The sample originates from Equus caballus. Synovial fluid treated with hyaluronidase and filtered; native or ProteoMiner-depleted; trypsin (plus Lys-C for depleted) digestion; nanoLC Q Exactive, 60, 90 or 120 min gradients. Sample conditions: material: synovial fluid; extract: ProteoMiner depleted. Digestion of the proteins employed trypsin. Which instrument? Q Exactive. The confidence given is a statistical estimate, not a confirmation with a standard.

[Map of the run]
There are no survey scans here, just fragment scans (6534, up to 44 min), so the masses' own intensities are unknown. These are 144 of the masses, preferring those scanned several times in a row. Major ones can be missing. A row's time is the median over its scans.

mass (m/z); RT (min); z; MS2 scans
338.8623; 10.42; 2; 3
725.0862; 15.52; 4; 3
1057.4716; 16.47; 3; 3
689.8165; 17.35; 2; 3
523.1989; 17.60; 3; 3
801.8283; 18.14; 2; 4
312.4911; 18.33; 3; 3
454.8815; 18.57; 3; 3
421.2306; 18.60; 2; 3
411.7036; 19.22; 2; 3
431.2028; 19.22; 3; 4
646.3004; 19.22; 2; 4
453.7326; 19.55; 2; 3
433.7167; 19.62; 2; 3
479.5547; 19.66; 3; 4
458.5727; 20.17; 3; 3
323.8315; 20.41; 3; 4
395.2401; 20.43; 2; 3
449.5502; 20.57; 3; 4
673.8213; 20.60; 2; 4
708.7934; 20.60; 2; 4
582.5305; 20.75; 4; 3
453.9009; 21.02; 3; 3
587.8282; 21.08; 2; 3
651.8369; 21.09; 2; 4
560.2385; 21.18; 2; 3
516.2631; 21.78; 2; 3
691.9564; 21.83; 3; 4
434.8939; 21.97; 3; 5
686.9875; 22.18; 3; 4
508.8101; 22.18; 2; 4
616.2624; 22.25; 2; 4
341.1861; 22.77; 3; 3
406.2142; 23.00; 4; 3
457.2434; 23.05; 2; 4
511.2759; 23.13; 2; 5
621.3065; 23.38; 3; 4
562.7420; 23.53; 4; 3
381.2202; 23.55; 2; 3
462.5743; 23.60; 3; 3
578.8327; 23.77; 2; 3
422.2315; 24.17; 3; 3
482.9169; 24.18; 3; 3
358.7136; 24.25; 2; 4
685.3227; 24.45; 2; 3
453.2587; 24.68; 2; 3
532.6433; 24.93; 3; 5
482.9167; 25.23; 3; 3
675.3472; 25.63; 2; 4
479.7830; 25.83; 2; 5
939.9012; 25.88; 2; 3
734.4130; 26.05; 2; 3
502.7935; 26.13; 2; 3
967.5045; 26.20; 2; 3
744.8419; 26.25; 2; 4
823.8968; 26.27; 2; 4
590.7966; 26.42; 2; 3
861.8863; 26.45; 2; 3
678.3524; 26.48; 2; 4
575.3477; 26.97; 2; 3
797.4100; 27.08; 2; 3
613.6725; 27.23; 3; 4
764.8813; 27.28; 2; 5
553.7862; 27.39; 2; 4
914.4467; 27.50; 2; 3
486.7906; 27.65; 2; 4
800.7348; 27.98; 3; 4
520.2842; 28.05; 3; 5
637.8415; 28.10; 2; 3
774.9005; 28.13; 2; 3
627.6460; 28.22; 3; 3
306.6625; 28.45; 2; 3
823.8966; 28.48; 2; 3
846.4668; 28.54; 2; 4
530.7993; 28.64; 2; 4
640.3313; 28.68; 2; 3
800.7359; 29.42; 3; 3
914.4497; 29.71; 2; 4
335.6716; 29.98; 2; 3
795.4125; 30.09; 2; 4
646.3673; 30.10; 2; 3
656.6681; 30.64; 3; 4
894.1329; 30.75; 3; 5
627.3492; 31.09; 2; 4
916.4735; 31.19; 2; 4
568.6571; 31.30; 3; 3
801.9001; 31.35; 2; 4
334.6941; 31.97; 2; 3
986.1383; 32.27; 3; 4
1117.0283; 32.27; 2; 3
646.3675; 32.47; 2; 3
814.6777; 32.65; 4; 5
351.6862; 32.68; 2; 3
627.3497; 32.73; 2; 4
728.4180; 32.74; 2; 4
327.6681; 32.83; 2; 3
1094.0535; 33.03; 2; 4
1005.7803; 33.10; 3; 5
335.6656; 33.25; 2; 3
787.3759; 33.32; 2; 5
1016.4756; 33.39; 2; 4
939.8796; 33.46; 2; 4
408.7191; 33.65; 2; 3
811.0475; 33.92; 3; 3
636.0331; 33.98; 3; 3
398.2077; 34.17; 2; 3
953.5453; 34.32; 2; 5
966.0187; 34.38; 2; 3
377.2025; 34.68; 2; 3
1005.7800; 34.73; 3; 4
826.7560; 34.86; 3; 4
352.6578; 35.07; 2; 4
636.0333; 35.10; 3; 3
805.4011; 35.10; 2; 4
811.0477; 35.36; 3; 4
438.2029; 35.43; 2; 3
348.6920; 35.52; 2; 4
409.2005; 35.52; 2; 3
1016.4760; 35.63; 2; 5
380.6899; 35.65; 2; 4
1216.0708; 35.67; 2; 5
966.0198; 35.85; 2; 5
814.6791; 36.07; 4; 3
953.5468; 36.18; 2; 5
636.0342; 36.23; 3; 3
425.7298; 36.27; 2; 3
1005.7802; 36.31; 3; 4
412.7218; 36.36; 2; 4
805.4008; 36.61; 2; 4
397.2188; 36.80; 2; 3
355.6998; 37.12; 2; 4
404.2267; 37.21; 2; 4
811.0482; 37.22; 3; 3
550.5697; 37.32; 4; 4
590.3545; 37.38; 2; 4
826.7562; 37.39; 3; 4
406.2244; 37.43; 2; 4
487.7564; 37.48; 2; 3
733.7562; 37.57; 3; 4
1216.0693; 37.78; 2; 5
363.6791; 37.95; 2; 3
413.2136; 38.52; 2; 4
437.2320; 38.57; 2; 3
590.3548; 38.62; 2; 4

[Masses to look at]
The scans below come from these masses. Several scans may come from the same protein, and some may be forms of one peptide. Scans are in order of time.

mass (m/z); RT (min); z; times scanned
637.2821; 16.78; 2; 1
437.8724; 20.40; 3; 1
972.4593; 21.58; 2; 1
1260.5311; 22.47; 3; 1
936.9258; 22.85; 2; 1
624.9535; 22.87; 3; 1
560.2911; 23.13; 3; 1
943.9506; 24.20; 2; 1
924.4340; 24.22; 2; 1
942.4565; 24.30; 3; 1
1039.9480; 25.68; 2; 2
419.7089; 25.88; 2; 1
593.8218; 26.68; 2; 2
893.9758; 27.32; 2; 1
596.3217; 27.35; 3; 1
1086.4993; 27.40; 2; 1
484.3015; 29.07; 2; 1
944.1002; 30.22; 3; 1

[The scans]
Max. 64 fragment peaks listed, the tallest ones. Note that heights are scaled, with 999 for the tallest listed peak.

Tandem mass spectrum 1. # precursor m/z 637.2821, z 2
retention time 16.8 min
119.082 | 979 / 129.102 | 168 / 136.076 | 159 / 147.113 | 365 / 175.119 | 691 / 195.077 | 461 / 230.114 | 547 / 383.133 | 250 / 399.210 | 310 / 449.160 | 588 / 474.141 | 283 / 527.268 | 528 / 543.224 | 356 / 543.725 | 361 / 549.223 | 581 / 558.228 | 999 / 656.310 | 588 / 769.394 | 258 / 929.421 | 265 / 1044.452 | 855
Ions assigned:
y8 1044.452
y1 175.119
y5 656.310
b2 230.114
y4 527.268
y3 399.210
y7 929.421
y6 769.394
Interpretation: TQDC[Carbamidomethyl]LEQSHR, very high, 99%

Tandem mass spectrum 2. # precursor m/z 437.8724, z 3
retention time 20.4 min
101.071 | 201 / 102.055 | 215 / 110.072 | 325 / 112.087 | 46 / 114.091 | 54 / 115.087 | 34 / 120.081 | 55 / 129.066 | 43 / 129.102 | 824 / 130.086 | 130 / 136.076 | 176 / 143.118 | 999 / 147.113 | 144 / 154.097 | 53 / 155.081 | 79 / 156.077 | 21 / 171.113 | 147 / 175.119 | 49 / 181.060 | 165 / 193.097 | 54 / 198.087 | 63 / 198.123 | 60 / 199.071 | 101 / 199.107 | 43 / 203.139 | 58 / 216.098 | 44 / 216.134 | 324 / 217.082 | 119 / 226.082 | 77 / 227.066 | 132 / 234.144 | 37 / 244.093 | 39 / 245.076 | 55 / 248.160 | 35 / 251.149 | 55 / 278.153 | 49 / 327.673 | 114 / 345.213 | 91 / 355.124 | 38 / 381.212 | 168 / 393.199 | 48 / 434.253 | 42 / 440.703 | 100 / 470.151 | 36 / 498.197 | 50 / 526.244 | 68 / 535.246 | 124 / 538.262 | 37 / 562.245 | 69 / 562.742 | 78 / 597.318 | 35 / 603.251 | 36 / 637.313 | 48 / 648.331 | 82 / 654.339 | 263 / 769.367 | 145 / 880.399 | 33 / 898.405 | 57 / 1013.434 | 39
Ions assigned:
a2 143.118
y1-H2O 129.102
y5 654.339
E immonium 102.055
Q immonium 101.071
Y immonium 136.076
b2 171.113
y6 769.367
y1 147.113
y1-NH3 130.086
y5(2+) 327.673
y7-H2O(2+) 440.703
y9-NH3(2+) 562.742
y9-H2O(2+) 562.245
y7 898.405
y2 278.153
y5-NH3 637.313
R-NH3 immonium 112.087
y3 434.253
y8 1013.434
y4 597.318
y7-H2O 880.399
Interpretation: GLQDEDGYRMK, very high, 99%

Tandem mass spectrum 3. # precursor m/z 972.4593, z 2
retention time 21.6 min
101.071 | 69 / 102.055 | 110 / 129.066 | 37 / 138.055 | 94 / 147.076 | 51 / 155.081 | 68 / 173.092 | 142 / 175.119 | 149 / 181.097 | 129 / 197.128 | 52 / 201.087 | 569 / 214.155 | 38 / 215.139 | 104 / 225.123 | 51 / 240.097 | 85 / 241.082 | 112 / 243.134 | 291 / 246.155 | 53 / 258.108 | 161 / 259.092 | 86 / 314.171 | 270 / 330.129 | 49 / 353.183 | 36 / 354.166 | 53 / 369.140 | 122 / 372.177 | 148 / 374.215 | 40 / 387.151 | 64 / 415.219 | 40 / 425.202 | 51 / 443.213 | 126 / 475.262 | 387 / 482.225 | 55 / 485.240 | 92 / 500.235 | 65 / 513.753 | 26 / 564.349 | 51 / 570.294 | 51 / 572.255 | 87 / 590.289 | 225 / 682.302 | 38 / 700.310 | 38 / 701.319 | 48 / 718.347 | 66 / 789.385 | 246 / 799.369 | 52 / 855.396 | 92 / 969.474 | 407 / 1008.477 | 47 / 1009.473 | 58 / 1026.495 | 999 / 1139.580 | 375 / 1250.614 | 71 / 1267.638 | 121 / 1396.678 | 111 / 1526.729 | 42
Ions assigned: no ion series assigned
Interpretation: no confident match

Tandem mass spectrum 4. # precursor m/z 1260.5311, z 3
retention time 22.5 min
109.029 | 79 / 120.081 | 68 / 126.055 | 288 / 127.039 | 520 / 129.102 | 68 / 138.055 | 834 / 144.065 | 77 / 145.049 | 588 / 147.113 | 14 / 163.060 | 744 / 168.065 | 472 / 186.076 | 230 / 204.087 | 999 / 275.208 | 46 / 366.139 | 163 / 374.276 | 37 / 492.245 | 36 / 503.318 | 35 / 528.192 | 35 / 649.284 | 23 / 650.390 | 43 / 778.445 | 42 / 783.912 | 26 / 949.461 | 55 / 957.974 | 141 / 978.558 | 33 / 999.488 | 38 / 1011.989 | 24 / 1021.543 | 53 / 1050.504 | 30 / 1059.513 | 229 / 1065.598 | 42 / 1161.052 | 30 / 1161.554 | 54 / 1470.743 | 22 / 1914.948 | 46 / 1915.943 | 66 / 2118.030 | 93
Ions assigned:
HexNAc 204.087
HexNAc fragment 138.055
HexNAc-2H2O 168.065
HexNAc-H2O 186.076
Y1(2+) 1059.513
HexHexNAc 366.139
Y0(2+) 957.974
Y1 2118.030
HexNAc fragment 144.065
F immonium 120.081
y1-H2O 129.102
Y0 M+1 1915.943
Y2(2+) M+1 1161.554
y2 275.208
Y0 1914.948
y5 650.390
y6 778.445
y9 1065.598
y3 374.276
y4 503.318
Hex2HexNAc 528.192
y8 978.558
Y2(2+) 1161.052
b6 649.284
y1 147.113
Interpretation: FSDGLESN[Glycan:HexNAc2Hex9]SSIQFEVKK, high, 90%

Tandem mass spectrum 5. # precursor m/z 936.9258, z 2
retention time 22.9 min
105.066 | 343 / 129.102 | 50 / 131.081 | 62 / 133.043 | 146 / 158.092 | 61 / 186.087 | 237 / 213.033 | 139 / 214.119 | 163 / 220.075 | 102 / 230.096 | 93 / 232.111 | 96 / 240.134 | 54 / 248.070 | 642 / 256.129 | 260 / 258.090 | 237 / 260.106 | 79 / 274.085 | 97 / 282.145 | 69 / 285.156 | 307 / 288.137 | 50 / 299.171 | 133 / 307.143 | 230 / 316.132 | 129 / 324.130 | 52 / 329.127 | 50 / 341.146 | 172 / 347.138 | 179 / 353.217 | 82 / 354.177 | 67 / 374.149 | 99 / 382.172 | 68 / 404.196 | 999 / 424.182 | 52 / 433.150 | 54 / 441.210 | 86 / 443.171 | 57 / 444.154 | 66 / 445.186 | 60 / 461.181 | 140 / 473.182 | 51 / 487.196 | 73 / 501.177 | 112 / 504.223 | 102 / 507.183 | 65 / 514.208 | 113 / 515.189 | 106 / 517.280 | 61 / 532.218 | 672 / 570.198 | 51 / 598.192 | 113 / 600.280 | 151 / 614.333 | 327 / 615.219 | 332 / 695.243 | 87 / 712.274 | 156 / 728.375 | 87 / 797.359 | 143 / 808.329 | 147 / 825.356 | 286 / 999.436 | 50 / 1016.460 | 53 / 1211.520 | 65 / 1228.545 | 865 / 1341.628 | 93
Ions assigned:
y3 404.196
y10 1228.545
b5 532.218
b2 248.070
internal PDQC[Carbamidomethyl]N 615.219
y5 614.333
internal VNA 285.156
internal PC[Carbamidomethyl] 258.090
internal NA 186.087
y2 307.143
b3 347.138
internal PDQ 341.146
internal VN 214.119
internal PDQC[Carbamidomethyl]NP 712.274
C(cam) immonium 133.043
b4 461.181
internal NAI 299.171
b5-H2O 514.208
internal PDQC[Carbamidomethyl] 501.177
b5-NH3 515.189
a5 504.223
a2 220.075
internal C[Carbamidomethyl]VN 374.149
internal C[Carbamidomethyl]V-CO 232.111
internal PC[Carbamidomethyl]-CO 230.096
y11 1341.628
y6 728.375
internal C[Carbamidomethyl]V 260.106
b4-NH3 444.154
y10-NH3 1211.520
y4 517.280
internal NA-CO 158.092
internal C[Carbamidomethyl]VNA 445.186
b4-H2O 443.171
y8 1016.460
y1-H2O 129.102
y8-NH3 999.436
b3-H2O 329.127
Interpretation: SC[Carbamidomethyl]VNAIPDQC[Carbamidomethyl]NPLPC[Carbamidomethyl]K, very high, 99%

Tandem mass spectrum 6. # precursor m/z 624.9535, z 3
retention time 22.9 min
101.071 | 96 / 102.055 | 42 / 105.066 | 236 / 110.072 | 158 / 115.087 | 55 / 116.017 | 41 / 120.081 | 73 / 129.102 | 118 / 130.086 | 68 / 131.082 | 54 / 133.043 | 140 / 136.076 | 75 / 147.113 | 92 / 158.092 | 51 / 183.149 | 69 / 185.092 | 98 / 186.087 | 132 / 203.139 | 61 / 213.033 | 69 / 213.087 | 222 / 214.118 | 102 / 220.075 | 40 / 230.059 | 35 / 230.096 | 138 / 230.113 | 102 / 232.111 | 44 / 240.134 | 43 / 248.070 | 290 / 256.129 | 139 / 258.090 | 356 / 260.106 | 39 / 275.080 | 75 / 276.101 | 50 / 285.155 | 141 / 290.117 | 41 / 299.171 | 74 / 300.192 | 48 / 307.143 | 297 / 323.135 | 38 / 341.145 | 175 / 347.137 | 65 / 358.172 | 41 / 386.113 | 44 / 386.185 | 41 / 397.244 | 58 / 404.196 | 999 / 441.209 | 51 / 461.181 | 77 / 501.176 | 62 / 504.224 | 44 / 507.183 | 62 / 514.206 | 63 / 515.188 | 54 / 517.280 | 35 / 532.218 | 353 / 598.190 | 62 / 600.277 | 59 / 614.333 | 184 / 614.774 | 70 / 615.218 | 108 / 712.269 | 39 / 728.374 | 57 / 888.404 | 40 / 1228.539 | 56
Same neutral mass as scan 5, at another charge and at about the same time. Shared peaks include scan 5's b4, b5, y2, y3, y4, y5, y6 and y10.
Ions assigned:
y3 404.196
internal PC[Carbamidomethyl] 258.090
b5 532.218
y2 307.143
b2 248.070
internal PD 213.087
y5 614.333
internal PDQ 341.145
internal VNA 285.155
C(cam) immonium 133.043
internal PC[Carbamidomethyl]-CO 230.096
internal NA 186.087
y1-H2O 129.102
internal PDQC[Carbamidomethyl]N 615.218
internal VN 214.118
internal PD-CO 185.092
Q immonium 101.071
y1 147.113
b4 461.181
internal C[Carbamidomethyl]N 275.080
internal NAI 299.171
y10(2+) 614.774
y1-NH3 130.086
b3 347.137
b5-H2O 514.206
internal PDQC[Carbamidomethyl] 501.176
y6 728.374
y10 1228.539
b5-NH3 515.188
internal NA-CO 158.092
internal C[Carbamidomethyl]V-CO 232.111
a5 504.224
y3-H2O 386.185
y2-NH3 290.117
y7 888.404
a2 220.075
internal PDQC[Carbamidomethyl]NP 712.269
internal C[Carbamidomethyl]V 260.106
y4 517.280
b2-H2O 230.059
Interpretation: SC[Carbamidomethyl]VNAIPDQC[Carbamidomethyl]NPLPC[Carbamidomethyl]K, very high, 99%

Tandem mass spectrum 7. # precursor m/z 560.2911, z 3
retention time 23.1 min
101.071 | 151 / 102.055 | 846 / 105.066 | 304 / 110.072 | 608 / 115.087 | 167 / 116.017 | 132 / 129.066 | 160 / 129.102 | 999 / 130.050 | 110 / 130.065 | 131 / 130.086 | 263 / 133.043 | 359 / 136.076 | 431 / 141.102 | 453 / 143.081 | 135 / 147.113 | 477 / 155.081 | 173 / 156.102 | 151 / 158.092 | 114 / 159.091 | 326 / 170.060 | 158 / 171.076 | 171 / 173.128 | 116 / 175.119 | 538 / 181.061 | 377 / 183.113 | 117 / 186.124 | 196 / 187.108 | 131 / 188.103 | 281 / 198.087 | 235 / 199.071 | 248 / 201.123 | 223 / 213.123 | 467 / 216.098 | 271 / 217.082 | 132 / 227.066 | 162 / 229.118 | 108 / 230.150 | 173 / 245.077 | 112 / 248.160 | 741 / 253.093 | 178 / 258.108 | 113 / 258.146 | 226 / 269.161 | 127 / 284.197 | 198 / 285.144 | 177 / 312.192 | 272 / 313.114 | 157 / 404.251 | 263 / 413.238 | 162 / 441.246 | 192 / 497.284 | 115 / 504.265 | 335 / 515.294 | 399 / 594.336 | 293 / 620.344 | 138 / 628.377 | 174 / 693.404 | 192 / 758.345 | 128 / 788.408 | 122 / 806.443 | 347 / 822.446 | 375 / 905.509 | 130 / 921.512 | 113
Ions assigned:
y1-H2O 129.102
E immonium 102.055
y1 147.113
Y immonium 136.076
y6 822.446
W immonium 159.091
y4 594.336
y1-NH3 130.086
y2-NH3 258.146
b1 186.124
y5 693.404
Q immonium 101.071
b5 758.345
y7 921.512
Interpretation: [Carbamidomethyl]-KWQEEVEVYRQK, low, 55%; alternatively KWQEE[Carbamidomethyl]VEVYRQK, very low, 5%; alternatively KWQE[Carbamidomethyl]EVEVYRQK, very low, 5%
The doubt is over which residue is modified.

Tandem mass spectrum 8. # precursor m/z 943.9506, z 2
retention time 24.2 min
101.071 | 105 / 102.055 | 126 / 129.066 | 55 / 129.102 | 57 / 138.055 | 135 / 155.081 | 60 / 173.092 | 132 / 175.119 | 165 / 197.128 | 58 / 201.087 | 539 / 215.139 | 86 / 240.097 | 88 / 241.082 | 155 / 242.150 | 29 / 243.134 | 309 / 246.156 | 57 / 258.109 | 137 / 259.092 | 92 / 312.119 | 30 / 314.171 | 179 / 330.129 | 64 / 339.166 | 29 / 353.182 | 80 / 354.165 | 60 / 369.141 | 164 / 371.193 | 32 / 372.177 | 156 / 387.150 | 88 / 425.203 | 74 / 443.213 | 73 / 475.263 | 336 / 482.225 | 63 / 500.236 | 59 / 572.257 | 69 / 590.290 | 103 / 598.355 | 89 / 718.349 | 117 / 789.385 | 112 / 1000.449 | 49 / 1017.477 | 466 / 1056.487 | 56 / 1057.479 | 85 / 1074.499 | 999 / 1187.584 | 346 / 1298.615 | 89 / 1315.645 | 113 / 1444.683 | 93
Ions assigned:
y10 1074.499
b2 201.087
y9 1017.477
y11 1187.584
y4 475.263
internal EL 243.134
b3 314.171
y1 175.119
internal EEQ-H2O 369.141
internal ELE 372.177
internal EE-H2O 241.082
internal EQ 258.109
a2 173.092
E immonium 102.055
y6 718.349
y12 1315.645
y7 789.385
Q immonium 101.071
y5 590.290
y13 1444.683
internal EE 259.092
y12-NH3 1298.615
internal EEQ 387.150
internal EQ-H2O 240.097
internal EL-CO 215.139
y10-NH3 1057.479
internal EQL-H2O 353.182
b4-H2O 425.203
b4 443.213
b5 572.257
internal ELE-H2O 354.165
internal GP 155.081
y9-H2O(2+) 500.236
y2 246.156
y10-H2O 1056.487
y9-NH3 1000.449
internal EQL 371.193
internal QL 242.150
Interpretation: AELEEQLGPMAQDTQAR, very high, 99%

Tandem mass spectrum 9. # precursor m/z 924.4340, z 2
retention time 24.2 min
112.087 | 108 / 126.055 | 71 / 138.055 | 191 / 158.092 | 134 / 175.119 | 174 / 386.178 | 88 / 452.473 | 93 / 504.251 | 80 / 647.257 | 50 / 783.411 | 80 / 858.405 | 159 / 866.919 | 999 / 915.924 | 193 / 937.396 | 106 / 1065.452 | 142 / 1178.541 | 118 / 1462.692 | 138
Ions assigned:
y15(2+) 866.919
prec-NH3(2+) 915.924
y1 175.119
y15-NH3(2+) 858.405
y9 1065.452
y13 1462.692
y1-NH3 158.092
y10 1178.541
R-NH3 immonium 112.087
y8 937.396
b3 386.178
y5 504.251
b7 783.411
y6-NH3 647.257
Interpretation: DNRGNLLQC[Carbamidomethyl]IC[Carbamidomethyl]TGNGR, high, 90%

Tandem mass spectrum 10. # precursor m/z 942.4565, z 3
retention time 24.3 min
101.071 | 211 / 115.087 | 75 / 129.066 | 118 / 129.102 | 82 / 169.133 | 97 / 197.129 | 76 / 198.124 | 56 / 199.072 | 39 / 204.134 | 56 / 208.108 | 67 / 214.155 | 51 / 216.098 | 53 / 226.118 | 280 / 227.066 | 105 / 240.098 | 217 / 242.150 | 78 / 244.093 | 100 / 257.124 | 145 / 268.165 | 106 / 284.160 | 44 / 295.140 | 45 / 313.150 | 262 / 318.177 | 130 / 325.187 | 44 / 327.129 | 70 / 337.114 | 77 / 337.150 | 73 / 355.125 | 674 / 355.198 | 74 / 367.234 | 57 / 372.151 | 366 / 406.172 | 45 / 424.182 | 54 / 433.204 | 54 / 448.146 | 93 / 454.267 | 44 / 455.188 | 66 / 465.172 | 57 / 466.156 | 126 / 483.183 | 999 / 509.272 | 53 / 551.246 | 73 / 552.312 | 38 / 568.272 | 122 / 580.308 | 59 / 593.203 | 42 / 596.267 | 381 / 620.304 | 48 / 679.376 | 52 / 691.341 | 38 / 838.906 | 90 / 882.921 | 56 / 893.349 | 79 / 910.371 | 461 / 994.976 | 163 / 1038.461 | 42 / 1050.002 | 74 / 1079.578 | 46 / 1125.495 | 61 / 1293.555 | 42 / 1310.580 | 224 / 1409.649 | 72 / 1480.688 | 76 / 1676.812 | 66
Ions assigned:
b4 483.183
b3 355.125
y8 910.371
b5 596.267
internal DQQ 372.151
internal QP 226.118
internal PQS 313.150
y12 1310.580
Q immonium 101.071
y19(2+) 994.976
internal QQ 257.124
y3 318.177
b4-NH3 466.156
a5 568.272
internal PVA 268.165
b2 227.066
internal DQ 244.093
internal PV-CO 169.133
y16(2+) 838.906
y1-H2O 129.102
y8-NH3 893.349
internal QI 242.150
b3-H2O 337.114
internal PV 197.129
y14 1480.688
internal SPVA 355.198
y20-H2O(2+) 1050.002
y13 1409.649
a3 327.129
y16 1676.812
a4 455.188
y10 1125.495
internal PQSPVA 580.308
b4-H2O 465.172
internal PVAV 367.234
internal QP-CO 198.124
y2 204.134
y4 433.204
internal QS 216.098
internal PQSPV 509.272
internal QI-CO 214.155
internal PQS-H2O 295.140
internal SPV 284.160
y9 1038.461
internal PGC[Carbamidomethyl]YD 593.203
y12-NH3 1293.555
a2 199.072
b6-H2O 691.341
internal PVAVGQ 552.312
Interpretation: [Gln->pyro-Glu]-QDQQIIQPQSPVAVGQSKPGC[Carbamidomethyl]YDNGK, very high, 99%

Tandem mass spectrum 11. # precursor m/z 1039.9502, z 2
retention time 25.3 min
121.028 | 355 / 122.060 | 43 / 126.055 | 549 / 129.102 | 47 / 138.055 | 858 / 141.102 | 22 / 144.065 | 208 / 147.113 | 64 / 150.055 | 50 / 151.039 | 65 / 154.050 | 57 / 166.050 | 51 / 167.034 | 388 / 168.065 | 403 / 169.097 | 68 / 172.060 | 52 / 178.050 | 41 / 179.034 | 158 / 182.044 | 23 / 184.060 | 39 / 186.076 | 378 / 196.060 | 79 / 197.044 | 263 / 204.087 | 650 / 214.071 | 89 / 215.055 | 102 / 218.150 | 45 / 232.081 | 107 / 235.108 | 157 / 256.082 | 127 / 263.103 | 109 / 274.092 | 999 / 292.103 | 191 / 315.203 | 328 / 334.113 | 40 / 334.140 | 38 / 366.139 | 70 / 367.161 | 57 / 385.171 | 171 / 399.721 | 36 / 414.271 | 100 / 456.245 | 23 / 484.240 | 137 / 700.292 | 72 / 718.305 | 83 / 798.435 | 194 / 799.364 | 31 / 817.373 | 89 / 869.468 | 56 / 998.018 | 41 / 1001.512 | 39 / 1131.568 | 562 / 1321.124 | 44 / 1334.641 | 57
Ions assigned:
NeuAc-H2O 274.092
HexNAc fragment 138.055
HexNAc 204.087
Y0 1131.568
HexNAc-2H2O 168.065
HexNAc-H2O 186.076
y3 315.203
HexNAc fragment 144.065
y8 798.435
NeuAc 292.103
internal PASE 385.171
a2 235.108
internal PASEV 484.240
b2 263.103
y4 414.271
b8 817.373
b7 718.305
b7-H2O 700.292
HexHexNAc 366.139
internal AP 169.097
y1 147.113
Y1 1334.641
y9 869.468
y1-H2O 129.102
y2 218.150
b3 334.140
y8(2+) 399.721
b8-H2O 799.364
internal AP-CO 141.102
Interpretation: DFAPAS[Glycan:O-HexNAc1Hex1NeuAc2]EVPAK, high, 90%

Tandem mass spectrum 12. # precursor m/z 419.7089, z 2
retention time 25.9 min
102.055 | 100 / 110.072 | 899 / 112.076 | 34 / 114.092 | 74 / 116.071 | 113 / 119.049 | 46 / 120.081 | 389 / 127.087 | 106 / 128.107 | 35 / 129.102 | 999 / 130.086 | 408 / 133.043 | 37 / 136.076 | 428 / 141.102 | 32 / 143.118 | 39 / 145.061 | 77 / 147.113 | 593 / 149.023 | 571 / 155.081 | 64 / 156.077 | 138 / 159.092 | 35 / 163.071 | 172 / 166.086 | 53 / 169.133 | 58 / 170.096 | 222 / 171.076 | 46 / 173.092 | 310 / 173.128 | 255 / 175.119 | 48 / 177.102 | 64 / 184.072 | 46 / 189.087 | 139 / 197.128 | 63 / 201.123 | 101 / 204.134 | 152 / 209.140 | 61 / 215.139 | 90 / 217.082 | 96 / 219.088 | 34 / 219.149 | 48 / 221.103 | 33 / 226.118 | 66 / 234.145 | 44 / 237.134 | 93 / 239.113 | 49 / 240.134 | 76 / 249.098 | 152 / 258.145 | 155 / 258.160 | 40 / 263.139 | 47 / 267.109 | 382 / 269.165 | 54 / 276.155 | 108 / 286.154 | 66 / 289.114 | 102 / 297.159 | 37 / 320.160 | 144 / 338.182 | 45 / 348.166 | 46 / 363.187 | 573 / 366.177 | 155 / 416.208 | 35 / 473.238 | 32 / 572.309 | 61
Ions assigned: no ion series assigned
Interpretation: none found

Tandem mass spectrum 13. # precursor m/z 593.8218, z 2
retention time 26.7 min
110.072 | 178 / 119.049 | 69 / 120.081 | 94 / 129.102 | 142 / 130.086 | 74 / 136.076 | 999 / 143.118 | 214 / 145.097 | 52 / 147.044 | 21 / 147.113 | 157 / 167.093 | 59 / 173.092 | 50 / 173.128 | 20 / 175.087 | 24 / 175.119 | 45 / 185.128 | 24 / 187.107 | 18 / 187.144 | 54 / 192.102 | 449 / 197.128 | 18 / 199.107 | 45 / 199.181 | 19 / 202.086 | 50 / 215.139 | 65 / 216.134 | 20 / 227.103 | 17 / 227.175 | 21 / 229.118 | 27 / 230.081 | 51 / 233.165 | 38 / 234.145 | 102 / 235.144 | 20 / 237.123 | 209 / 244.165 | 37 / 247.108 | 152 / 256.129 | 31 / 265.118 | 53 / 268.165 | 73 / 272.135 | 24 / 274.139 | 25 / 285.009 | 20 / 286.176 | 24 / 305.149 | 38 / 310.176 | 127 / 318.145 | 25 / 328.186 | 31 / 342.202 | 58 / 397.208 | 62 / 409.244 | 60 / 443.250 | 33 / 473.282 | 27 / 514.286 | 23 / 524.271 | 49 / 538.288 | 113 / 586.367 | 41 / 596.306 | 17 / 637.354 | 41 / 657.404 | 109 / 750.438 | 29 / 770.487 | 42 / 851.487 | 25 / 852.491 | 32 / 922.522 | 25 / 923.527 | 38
Ions assigned:
Y immonium 136.076
a2 237.123
y1 147.113
b2-H2O 247.108
y1-H2O 129.102
y2 310.176
y1-NH3 130.086
internal ATL-H2O 268.165
internal TL 215.139
y3 409.244
internal LLD 342.202
internal TL-CO 187.144
b2 265.118
internal TA-CO 145.097
internal TA 173.092
y4 524.271
y5 637.354
internal TLLD 443.250
internal LDV 328.186
internal TAT-H2O 256.129
y6 750.438
internal LD 229.118
y8 922.522
y7 851.487
internal TAT 274.139
b3-H2O 318.145
internal ATL 286.176
internal LL 227.175
internal LL-CO 199.181
internal TL-H2O 197.128
Interpretation: YTATLLDVYK, very high, 99%

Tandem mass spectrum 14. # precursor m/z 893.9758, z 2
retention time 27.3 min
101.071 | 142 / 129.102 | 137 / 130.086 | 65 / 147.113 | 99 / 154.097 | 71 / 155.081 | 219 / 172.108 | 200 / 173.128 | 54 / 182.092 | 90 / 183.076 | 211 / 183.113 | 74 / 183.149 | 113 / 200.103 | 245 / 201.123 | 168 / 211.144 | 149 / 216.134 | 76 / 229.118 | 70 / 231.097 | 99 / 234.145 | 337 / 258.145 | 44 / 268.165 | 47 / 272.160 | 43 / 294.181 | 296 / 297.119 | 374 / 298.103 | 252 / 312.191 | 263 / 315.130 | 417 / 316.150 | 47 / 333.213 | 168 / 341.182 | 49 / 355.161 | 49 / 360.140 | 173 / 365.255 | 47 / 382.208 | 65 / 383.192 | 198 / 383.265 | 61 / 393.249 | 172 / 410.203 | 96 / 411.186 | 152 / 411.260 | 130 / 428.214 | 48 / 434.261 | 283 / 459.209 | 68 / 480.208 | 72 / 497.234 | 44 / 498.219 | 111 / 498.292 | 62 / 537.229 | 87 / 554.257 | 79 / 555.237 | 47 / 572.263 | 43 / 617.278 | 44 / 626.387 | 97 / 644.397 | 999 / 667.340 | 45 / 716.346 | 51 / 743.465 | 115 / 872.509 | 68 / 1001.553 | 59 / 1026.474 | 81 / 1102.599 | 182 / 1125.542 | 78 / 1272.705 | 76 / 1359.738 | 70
Ions assigned:
y6 644.397
b3 315.130
b3-H2O 297.119
y2 234.145
internal PLT-H2O 294.181
y4 434.261
internal PLT 312.191
b3-NH3 298.103
b2 200.103
b2-NH3 183.076
a2 172.108
y10 1102.599
internal TEE 360.140
internal LS 201.123
y3 333.213
b4-NH3 411.186
internal PL 211.144
a1 101.071
y1-H2O 129.102
internal VPLT 411.260
y7 743.465
internal PL-CO 183.149
b5-NH3 498.219
y1 147.113
internal TE 231.097
y6-H2O 626.387
b4-H2O 410.203
b2-H2O 182.092
b10-H2O 1026.474
b6-H2O 554.257
b11-H2O 1125.542
y2-H2O 216.134
y12 1272.705
internal LS-H2O 183.113
y13 1359.738
internal DL 229.118
y8 872.509
internal TEEV 459.209
y1-NH3 130.086
internal PLTVS 498.292
y9 1001.553
internal LS-CO 173.128
b4 428.214
b6-NH3 555.237
internal DLS 316.150
b7-H2O 667.340
b5-H2O 497.234
internal LSG 258.145
internal GIT 272.160
b6 572.263
Interpretation: QADLSGITEEVPLTVSK, very high, 99%

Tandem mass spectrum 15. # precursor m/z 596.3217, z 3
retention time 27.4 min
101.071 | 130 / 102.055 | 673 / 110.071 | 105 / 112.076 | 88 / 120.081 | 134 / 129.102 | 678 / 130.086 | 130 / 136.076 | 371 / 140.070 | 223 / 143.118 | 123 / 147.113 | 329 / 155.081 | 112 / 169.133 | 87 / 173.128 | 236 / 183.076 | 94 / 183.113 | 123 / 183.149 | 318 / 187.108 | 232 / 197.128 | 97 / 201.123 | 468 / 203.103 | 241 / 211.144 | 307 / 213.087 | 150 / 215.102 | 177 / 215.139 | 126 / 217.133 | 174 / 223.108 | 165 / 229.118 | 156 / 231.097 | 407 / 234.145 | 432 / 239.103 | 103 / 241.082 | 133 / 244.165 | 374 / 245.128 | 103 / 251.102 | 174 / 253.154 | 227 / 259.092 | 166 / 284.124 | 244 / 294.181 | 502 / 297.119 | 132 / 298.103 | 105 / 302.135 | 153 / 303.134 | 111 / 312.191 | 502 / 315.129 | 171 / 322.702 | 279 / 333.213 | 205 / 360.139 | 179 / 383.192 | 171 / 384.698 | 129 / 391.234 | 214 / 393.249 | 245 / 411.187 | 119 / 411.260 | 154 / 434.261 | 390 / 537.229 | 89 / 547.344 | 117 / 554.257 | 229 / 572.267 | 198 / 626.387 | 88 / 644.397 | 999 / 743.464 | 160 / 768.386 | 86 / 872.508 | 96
Same neutral mass as scan 14, in a different charge state and at about the same time. The peaks in common include that scan's b6, y1, y2, y3, y4, y6, y7 and y8.
Ions assigned:
y6 644.397
y1-H2O 129.102
E immonium 102.055
internal PLT-H2O 294.181
internal PLT 312.191
y2 234.145
y4 434.261
y1 147.113
y6(2+) 322.702
b6-H2O 554.257
y3 333.213
b6 572.267
internal TEE 360.139
b3 315.129
y7 743.464
internal VPLT 411.260
b3-H2O 297.119
y1-NH3 130.086
a1 101.071
b4-NH3 411.187
y5 547.344
b3-NH3 298.103
y8 872.508
b2-NH3 183.076
y6-H2O 626.387
b8-H2O 768.386
Interpretation: QADLSGITEEVPLTVSK, very high, 99%

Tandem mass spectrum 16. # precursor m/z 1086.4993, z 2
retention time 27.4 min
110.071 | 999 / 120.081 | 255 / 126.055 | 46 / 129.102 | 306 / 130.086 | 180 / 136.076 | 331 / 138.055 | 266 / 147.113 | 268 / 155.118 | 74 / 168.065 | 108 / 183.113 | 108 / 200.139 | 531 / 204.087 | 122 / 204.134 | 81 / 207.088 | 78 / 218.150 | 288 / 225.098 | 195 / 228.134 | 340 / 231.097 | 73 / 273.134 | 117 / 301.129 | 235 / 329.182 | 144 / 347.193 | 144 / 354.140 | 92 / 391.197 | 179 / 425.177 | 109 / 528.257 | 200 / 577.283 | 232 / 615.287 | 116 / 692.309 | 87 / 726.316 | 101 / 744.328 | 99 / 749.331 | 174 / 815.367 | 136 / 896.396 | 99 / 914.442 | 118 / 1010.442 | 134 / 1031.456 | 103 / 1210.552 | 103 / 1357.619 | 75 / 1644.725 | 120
Ions assigned:
H immonium 110.071
a2 200.139
b2 228.134
Y immonium 136.076
y1-H2O 129.102
y2 218.150
y1 147.113
F immonium 120.081
internal YH 301.129
y5 577.283
b4 528.257
internal HS 225.098
y1-NH3 130.086
b3 391.197
y7 749.331
y3 347.193
y3-H2O 329.182
b7 815.367
y9 1010.442
y15 1644.725
internal YH-CO 273.134
b5 615.287
internal HSEA 425.177
b9-H2O 1031.456
y11 1210.552
b6-H2O 726.316
b6 744.328
y8 896.396
internal HSE 354.140
y6 692.309
internal HS-H2O 207.088
y12 1357.619
internal TE 231.097
Interpretation: NLYHSEAFSINFGDTEEAK, very high, 99%

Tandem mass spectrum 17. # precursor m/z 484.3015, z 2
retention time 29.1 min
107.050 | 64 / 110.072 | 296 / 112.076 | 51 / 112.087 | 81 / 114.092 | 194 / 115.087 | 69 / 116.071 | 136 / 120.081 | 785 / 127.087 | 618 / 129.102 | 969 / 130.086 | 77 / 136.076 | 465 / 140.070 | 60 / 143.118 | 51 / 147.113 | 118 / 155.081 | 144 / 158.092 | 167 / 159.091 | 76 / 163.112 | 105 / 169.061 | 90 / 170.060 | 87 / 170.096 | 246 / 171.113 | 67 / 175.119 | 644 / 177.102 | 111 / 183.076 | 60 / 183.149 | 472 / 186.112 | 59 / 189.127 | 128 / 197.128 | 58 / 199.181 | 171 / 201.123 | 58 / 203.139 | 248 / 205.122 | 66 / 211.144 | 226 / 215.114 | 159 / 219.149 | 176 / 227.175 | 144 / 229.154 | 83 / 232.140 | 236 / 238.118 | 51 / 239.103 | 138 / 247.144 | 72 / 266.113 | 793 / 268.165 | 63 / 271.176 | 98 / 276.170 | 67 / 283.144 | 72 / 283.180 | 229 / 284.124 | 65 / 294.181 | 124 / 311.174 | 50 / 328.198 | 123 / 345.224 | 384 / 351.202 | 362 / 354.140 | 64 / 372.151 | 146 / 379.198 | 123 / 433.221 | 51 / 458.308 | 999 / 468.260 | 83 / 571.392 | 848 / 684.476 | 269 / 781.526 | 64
Ions assigned:
y4 458.308
y5 571.392
b3-H2O 266.113
y1 175.119
y3 345.224
y6 684.476
y2 232.140
y1-NH3 158.092
y2-NH3 215.114
y3-NH3 328.198
b4-H2O 379.198
b2-H2O 169.061
R-NH3 immonium 112.087
b3 284.124
y7 781.526
internal GPL 268.165
Interpretation: EGPLLILGR, very high, 99%

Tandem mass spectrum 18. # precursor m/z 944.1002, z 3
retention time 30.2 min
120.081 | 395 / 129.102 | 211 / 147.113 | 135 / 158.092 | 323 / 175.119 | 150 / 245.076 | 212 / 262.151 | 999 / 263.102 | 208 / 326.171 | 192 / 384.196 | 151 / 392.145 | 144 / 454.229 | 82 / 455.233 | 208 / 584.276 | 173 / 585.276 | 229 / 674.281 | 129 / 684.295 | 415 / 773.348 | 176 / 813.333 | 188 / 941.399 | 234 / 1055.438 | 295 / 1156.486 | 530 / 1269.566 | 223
Ions assigned:
y2 262.151
y10 1156.486
y6 684.295
F immonium 120.081
a2 158.092
y9 1055.438
y8 941.399
y11 1269.566
internal DE 245.076
internal FD 263.102
internal PLD 326.171
y7 813.333
y1 175.119
internal FDE 392.145
internal PLDSNM[Oxidation] 674.281
Interpretation: NAPLDSNM[Oxidation]VIFDEVITNQEGSYDSR, high, 90%

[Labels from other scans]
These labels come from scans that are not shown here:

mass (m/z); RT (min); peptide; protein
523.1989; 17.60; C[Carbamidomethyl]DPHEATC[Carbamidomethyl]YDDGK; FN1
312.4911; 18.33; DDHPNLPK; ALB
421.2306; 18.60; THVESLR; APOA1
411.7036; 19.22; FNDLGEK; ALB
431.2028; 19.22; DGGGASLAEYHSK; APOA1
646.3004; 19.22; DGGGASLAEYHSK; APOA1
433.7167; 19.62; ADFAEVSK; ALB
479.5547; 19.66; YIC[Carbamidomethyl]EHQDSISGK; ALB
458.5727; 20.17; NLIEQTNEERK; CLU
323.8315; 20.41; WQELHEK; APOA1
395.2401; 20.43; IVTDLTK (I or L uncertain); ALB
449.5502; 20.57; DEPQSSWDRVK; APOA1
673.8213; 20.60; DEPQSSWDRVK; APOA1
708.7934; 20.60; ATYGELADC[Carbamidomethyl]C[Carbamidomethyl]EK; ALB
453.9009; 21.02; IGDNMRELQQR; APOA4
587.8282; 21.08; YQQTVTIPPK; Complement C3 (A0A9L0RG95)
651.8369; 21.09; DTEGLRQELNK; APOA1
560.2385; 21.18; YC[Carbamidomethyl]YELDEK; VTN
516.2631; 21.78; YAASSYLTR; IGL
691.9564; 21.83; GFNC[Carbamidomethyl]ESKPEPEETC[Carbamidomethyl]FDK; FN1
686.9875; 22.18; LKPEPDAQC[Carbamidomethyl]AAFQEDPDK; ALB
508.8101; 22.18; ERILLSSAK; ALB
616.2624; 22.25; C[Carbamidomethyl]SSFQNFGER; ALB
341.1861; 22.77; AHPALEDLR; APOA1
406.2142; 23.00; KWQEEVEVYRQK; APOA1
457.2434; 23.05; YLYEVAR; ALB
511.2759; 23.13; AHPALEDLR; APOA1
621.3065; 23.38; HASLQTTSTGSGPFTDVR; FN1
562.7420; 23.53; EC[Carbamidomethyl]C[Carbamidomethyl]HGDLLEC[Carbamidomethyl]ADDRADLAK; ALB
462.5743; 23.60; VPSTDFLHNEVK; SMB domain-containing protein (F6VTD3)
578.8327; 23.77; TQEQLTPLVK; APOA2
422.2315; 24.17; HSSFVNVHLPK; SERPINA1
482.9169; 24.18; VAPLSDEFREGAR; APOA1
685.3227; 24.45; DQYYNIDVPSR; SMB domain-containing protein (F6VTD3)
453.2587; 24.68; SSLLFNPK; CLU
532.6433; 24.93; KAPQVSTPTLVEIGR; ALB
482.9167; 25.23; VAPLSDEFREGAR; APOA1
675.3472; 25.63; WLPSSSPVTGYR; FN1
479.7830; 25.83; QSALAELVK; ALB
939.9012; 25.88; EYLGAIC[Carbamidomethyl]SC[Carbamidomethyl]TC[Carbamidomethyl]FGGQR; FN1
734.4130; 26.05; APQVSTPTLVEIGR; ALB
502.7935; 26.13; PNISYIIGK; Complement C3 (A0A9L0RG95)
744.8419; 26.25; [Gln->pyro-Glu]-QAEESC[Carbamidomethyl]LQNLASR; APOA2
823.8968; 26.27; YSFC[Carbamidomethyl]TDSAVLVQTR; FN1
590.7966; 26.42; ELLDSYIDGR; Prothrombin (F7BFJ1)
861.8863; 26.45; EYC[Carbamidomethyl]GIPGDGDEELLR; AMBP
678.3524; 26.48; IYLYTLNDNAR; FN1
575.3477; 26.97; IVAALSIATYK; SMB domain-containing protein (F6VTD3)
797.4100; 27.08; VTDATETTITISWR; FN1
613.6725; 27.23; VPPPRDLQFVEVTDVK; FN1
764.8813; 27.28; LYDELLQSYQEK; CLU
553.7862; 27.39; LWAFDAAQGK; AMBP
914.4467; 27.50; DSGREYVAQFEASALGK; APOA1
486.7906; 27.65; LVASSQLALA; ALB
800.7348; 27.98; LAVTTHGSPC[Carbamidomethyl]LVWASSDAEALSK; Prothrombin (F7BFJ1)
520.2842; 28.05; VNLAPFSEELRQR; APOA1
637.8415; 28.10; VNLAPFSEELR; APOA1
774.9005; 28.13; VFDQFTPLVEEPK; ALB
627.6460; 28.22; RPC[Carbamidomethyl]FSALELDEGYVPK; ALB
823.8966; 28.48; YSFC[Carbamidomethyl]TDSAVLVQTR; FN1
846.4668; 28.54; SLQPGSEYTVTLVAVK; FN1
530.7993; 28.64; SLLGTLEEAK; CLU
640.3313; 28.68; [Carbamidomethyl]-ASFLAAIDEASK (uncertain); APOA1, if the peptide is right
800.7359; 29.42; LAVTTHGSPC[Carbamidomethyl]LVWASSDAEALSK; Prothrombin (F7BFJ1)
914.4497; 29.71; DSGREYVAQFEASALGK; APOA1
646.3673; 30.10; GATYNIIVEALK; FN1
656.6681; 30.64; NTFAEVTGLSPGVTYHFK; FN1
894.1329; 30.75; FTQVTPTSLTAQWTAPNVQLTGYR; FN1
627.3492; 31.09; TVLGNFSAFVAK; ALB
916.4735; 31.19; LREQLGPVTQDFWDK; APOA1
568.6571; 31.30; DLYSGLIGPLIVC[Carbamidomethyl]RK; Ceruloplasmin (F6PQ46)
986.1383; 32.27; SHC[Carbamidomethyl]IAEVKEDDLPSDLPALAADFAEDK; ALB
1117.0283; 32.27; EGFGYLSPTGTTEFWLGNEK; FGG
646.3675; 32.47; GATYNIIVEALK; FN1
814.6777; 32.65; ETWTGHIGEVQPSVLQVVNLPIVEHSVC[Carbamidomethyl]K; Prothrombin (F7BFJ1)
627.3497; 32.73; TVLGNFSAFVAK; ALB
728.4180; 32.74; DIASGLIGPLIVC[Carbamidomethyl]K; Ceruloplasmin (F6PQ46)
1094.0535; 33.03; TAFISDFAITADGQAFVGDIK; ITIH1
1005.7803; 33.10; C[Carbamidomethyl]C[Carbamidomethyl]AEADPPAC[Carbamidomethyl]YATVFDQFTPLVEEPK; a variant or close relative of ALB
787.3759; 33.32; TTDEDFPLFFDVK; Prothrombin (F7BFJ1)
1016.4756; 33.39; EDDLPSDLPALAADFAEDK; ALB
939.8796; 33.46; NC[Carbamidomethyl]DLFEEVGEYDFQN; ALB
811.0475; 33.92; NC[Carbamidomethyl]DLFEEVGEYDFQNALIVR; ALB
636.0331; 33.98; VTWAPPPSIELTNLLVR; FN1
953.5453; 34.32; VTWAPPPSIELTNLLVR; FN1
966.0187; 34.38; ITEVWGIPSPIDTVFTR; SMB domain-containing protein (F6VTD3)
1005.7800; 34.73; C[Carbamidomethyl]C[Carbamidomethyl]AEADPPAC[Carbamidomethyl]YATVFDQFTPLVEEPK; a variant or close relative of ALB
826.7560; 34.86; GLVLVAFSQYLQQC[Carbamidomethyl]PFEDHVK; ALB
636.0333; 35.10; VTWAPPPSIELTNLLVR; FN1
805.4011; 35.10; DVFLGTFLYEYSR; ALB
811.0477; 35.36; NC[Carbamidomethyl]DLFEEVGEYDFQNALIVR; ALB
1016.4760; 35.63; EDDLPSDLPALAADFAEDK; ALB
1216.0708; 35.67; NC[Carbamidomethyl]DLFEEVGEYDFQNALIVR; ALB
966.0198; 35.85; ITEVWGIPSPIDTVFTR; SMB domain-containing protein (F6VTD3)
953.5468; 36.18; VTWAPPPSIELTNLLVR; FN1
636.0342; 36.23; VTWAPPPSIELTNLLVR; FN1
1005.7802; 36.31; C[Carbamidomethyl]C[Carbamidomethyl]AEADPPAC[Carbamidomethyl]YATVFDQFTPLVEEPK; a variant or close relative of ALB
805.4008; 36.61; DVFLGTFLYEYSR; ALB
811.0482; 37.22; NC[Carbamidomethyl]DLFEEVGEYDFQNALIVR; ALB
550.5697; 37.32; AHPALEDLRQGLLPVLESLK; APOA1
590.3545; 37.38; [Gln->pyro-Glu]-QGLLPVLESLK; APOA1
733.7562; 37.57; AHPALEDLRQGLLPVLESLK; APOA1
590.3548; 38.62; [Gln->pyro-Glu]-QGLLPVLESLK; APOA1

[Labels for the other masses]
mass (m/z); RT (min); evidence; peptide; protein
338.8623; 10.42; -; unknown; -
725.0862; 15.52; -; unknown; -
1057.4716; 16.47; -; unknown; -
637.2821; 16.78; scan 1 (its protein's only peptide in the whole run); TQDC[Carbamidomethyl]LEQSHR; Coagulation factor VII (F7ABW7) (rests on one peptide)
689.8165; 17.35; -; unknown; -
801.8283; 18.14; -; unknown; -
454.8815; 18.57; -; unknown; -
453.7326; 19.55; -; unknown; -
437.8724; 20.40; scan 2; GLQDEDGYRMK; C4a anaphylatoxin (A0A9L0R7H5)
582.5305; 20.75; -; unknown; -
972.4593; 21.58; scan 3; unknown; -
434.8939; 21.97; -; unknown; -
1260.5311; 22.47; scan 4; FSDGLESN[Glycan:HexNAc2Hex9]SSIQFEVKK; C4a anaphylatoxin (A0A9L0R7H5)
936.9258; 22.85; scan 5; SC[Carbamidomethyl]VNAIPDQC[Carbamidomethyl]NPLPC[Carbamidomethyl]K; PROS1
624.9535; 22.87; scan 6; SC[Carbamidomethyl]VNAIPDQC[Carbamidomethyl]NPLPC[Carbamidomethyl]K; PROS1
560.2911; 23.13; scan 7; [Carbamidomethyl]-KWQEEVEVYRQK (uncertain); APOA1, if the peptide is right
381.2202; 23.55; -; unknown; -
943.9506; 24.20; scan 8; AELEEQLGPMAQDTQAR; APOE
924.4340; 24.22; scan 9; DNRGNLLQC[Carbamidomethyl]IC[Carbamidomethyl]TGNGR; FN1
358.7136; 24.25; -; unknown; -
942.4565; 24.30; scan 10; [Gln->pyro-Glu]-QDQQIIQPQSPVAVGQSKPGC[Carbamidomethyl]YDNGK; FN1
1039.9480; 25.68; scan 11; DFAPAS[Glycan:O-HexNAc1Hex1NeuAc2]EVPAK; Uncharacterized protein (A0A9L0SX36)
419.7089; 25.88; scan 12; unknown; -
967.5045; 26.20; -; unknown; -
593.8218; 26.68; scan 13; YTATLLDVYK; Complement C5 (A0A9L0RMF3)
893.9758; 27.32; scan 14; QADLSGITEEVPLTVSK; SERPINA1
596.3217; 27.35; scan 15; QADLSGITEEVPLTVSK; SERPINA1
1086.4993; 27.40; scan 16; NLYHSEAFSINFGDTEEAK; SERPINA1
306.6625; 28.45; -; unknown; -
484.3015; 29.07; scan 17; EGPLLILGR; Precursor peptide (Q28390)
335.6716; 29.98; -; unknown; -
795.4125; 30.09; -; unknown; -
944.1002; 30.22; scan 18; NAPLDSNM[Oxidation]VIFDEVITNQEGSYDSR; C1QA
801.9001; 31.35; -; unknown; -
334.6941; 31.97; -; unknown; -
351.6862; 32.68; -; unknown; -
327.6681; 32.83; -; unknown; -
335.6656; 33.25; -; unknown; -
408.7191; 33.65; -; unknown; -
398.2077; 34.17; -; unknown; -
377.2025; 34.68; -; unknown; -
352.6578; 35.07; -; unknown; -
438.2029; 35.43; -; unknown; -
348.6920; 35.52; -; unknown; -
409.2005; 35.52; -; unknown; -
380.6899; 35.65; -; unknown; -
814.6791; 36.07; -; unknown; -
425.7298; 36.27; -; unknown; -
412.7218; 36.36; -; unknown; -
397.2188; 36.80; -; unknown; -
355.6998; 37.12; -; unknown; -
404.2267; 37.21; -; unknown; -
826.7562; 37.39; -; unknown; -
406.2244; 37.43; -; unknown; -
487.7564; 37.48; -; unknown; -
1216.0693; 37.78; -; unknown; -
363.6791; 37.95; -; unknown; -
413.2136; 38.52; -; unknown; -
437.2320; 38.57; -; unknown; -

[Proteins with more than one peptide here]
- Scans 2 and 4: 2 peptides of C4a anaphylatoxin (LOC100059239, A0A9L0R7H5). These scans cover residues 219-235 and 1605-1615 of its 1744 residues.
- Scans 9 and 10: 2 peptides of Fibronectin (FN1, Q28377). These scans cover residues 32-57 and 250-265 of its 2477 residues.
- Scans 14, 15 and 16: 2 peptides of Serpin family A member 1 (SERPINA1, A0A5F5PRE7). These scans cover residues 163-181 and 383-399 of its 462 residues.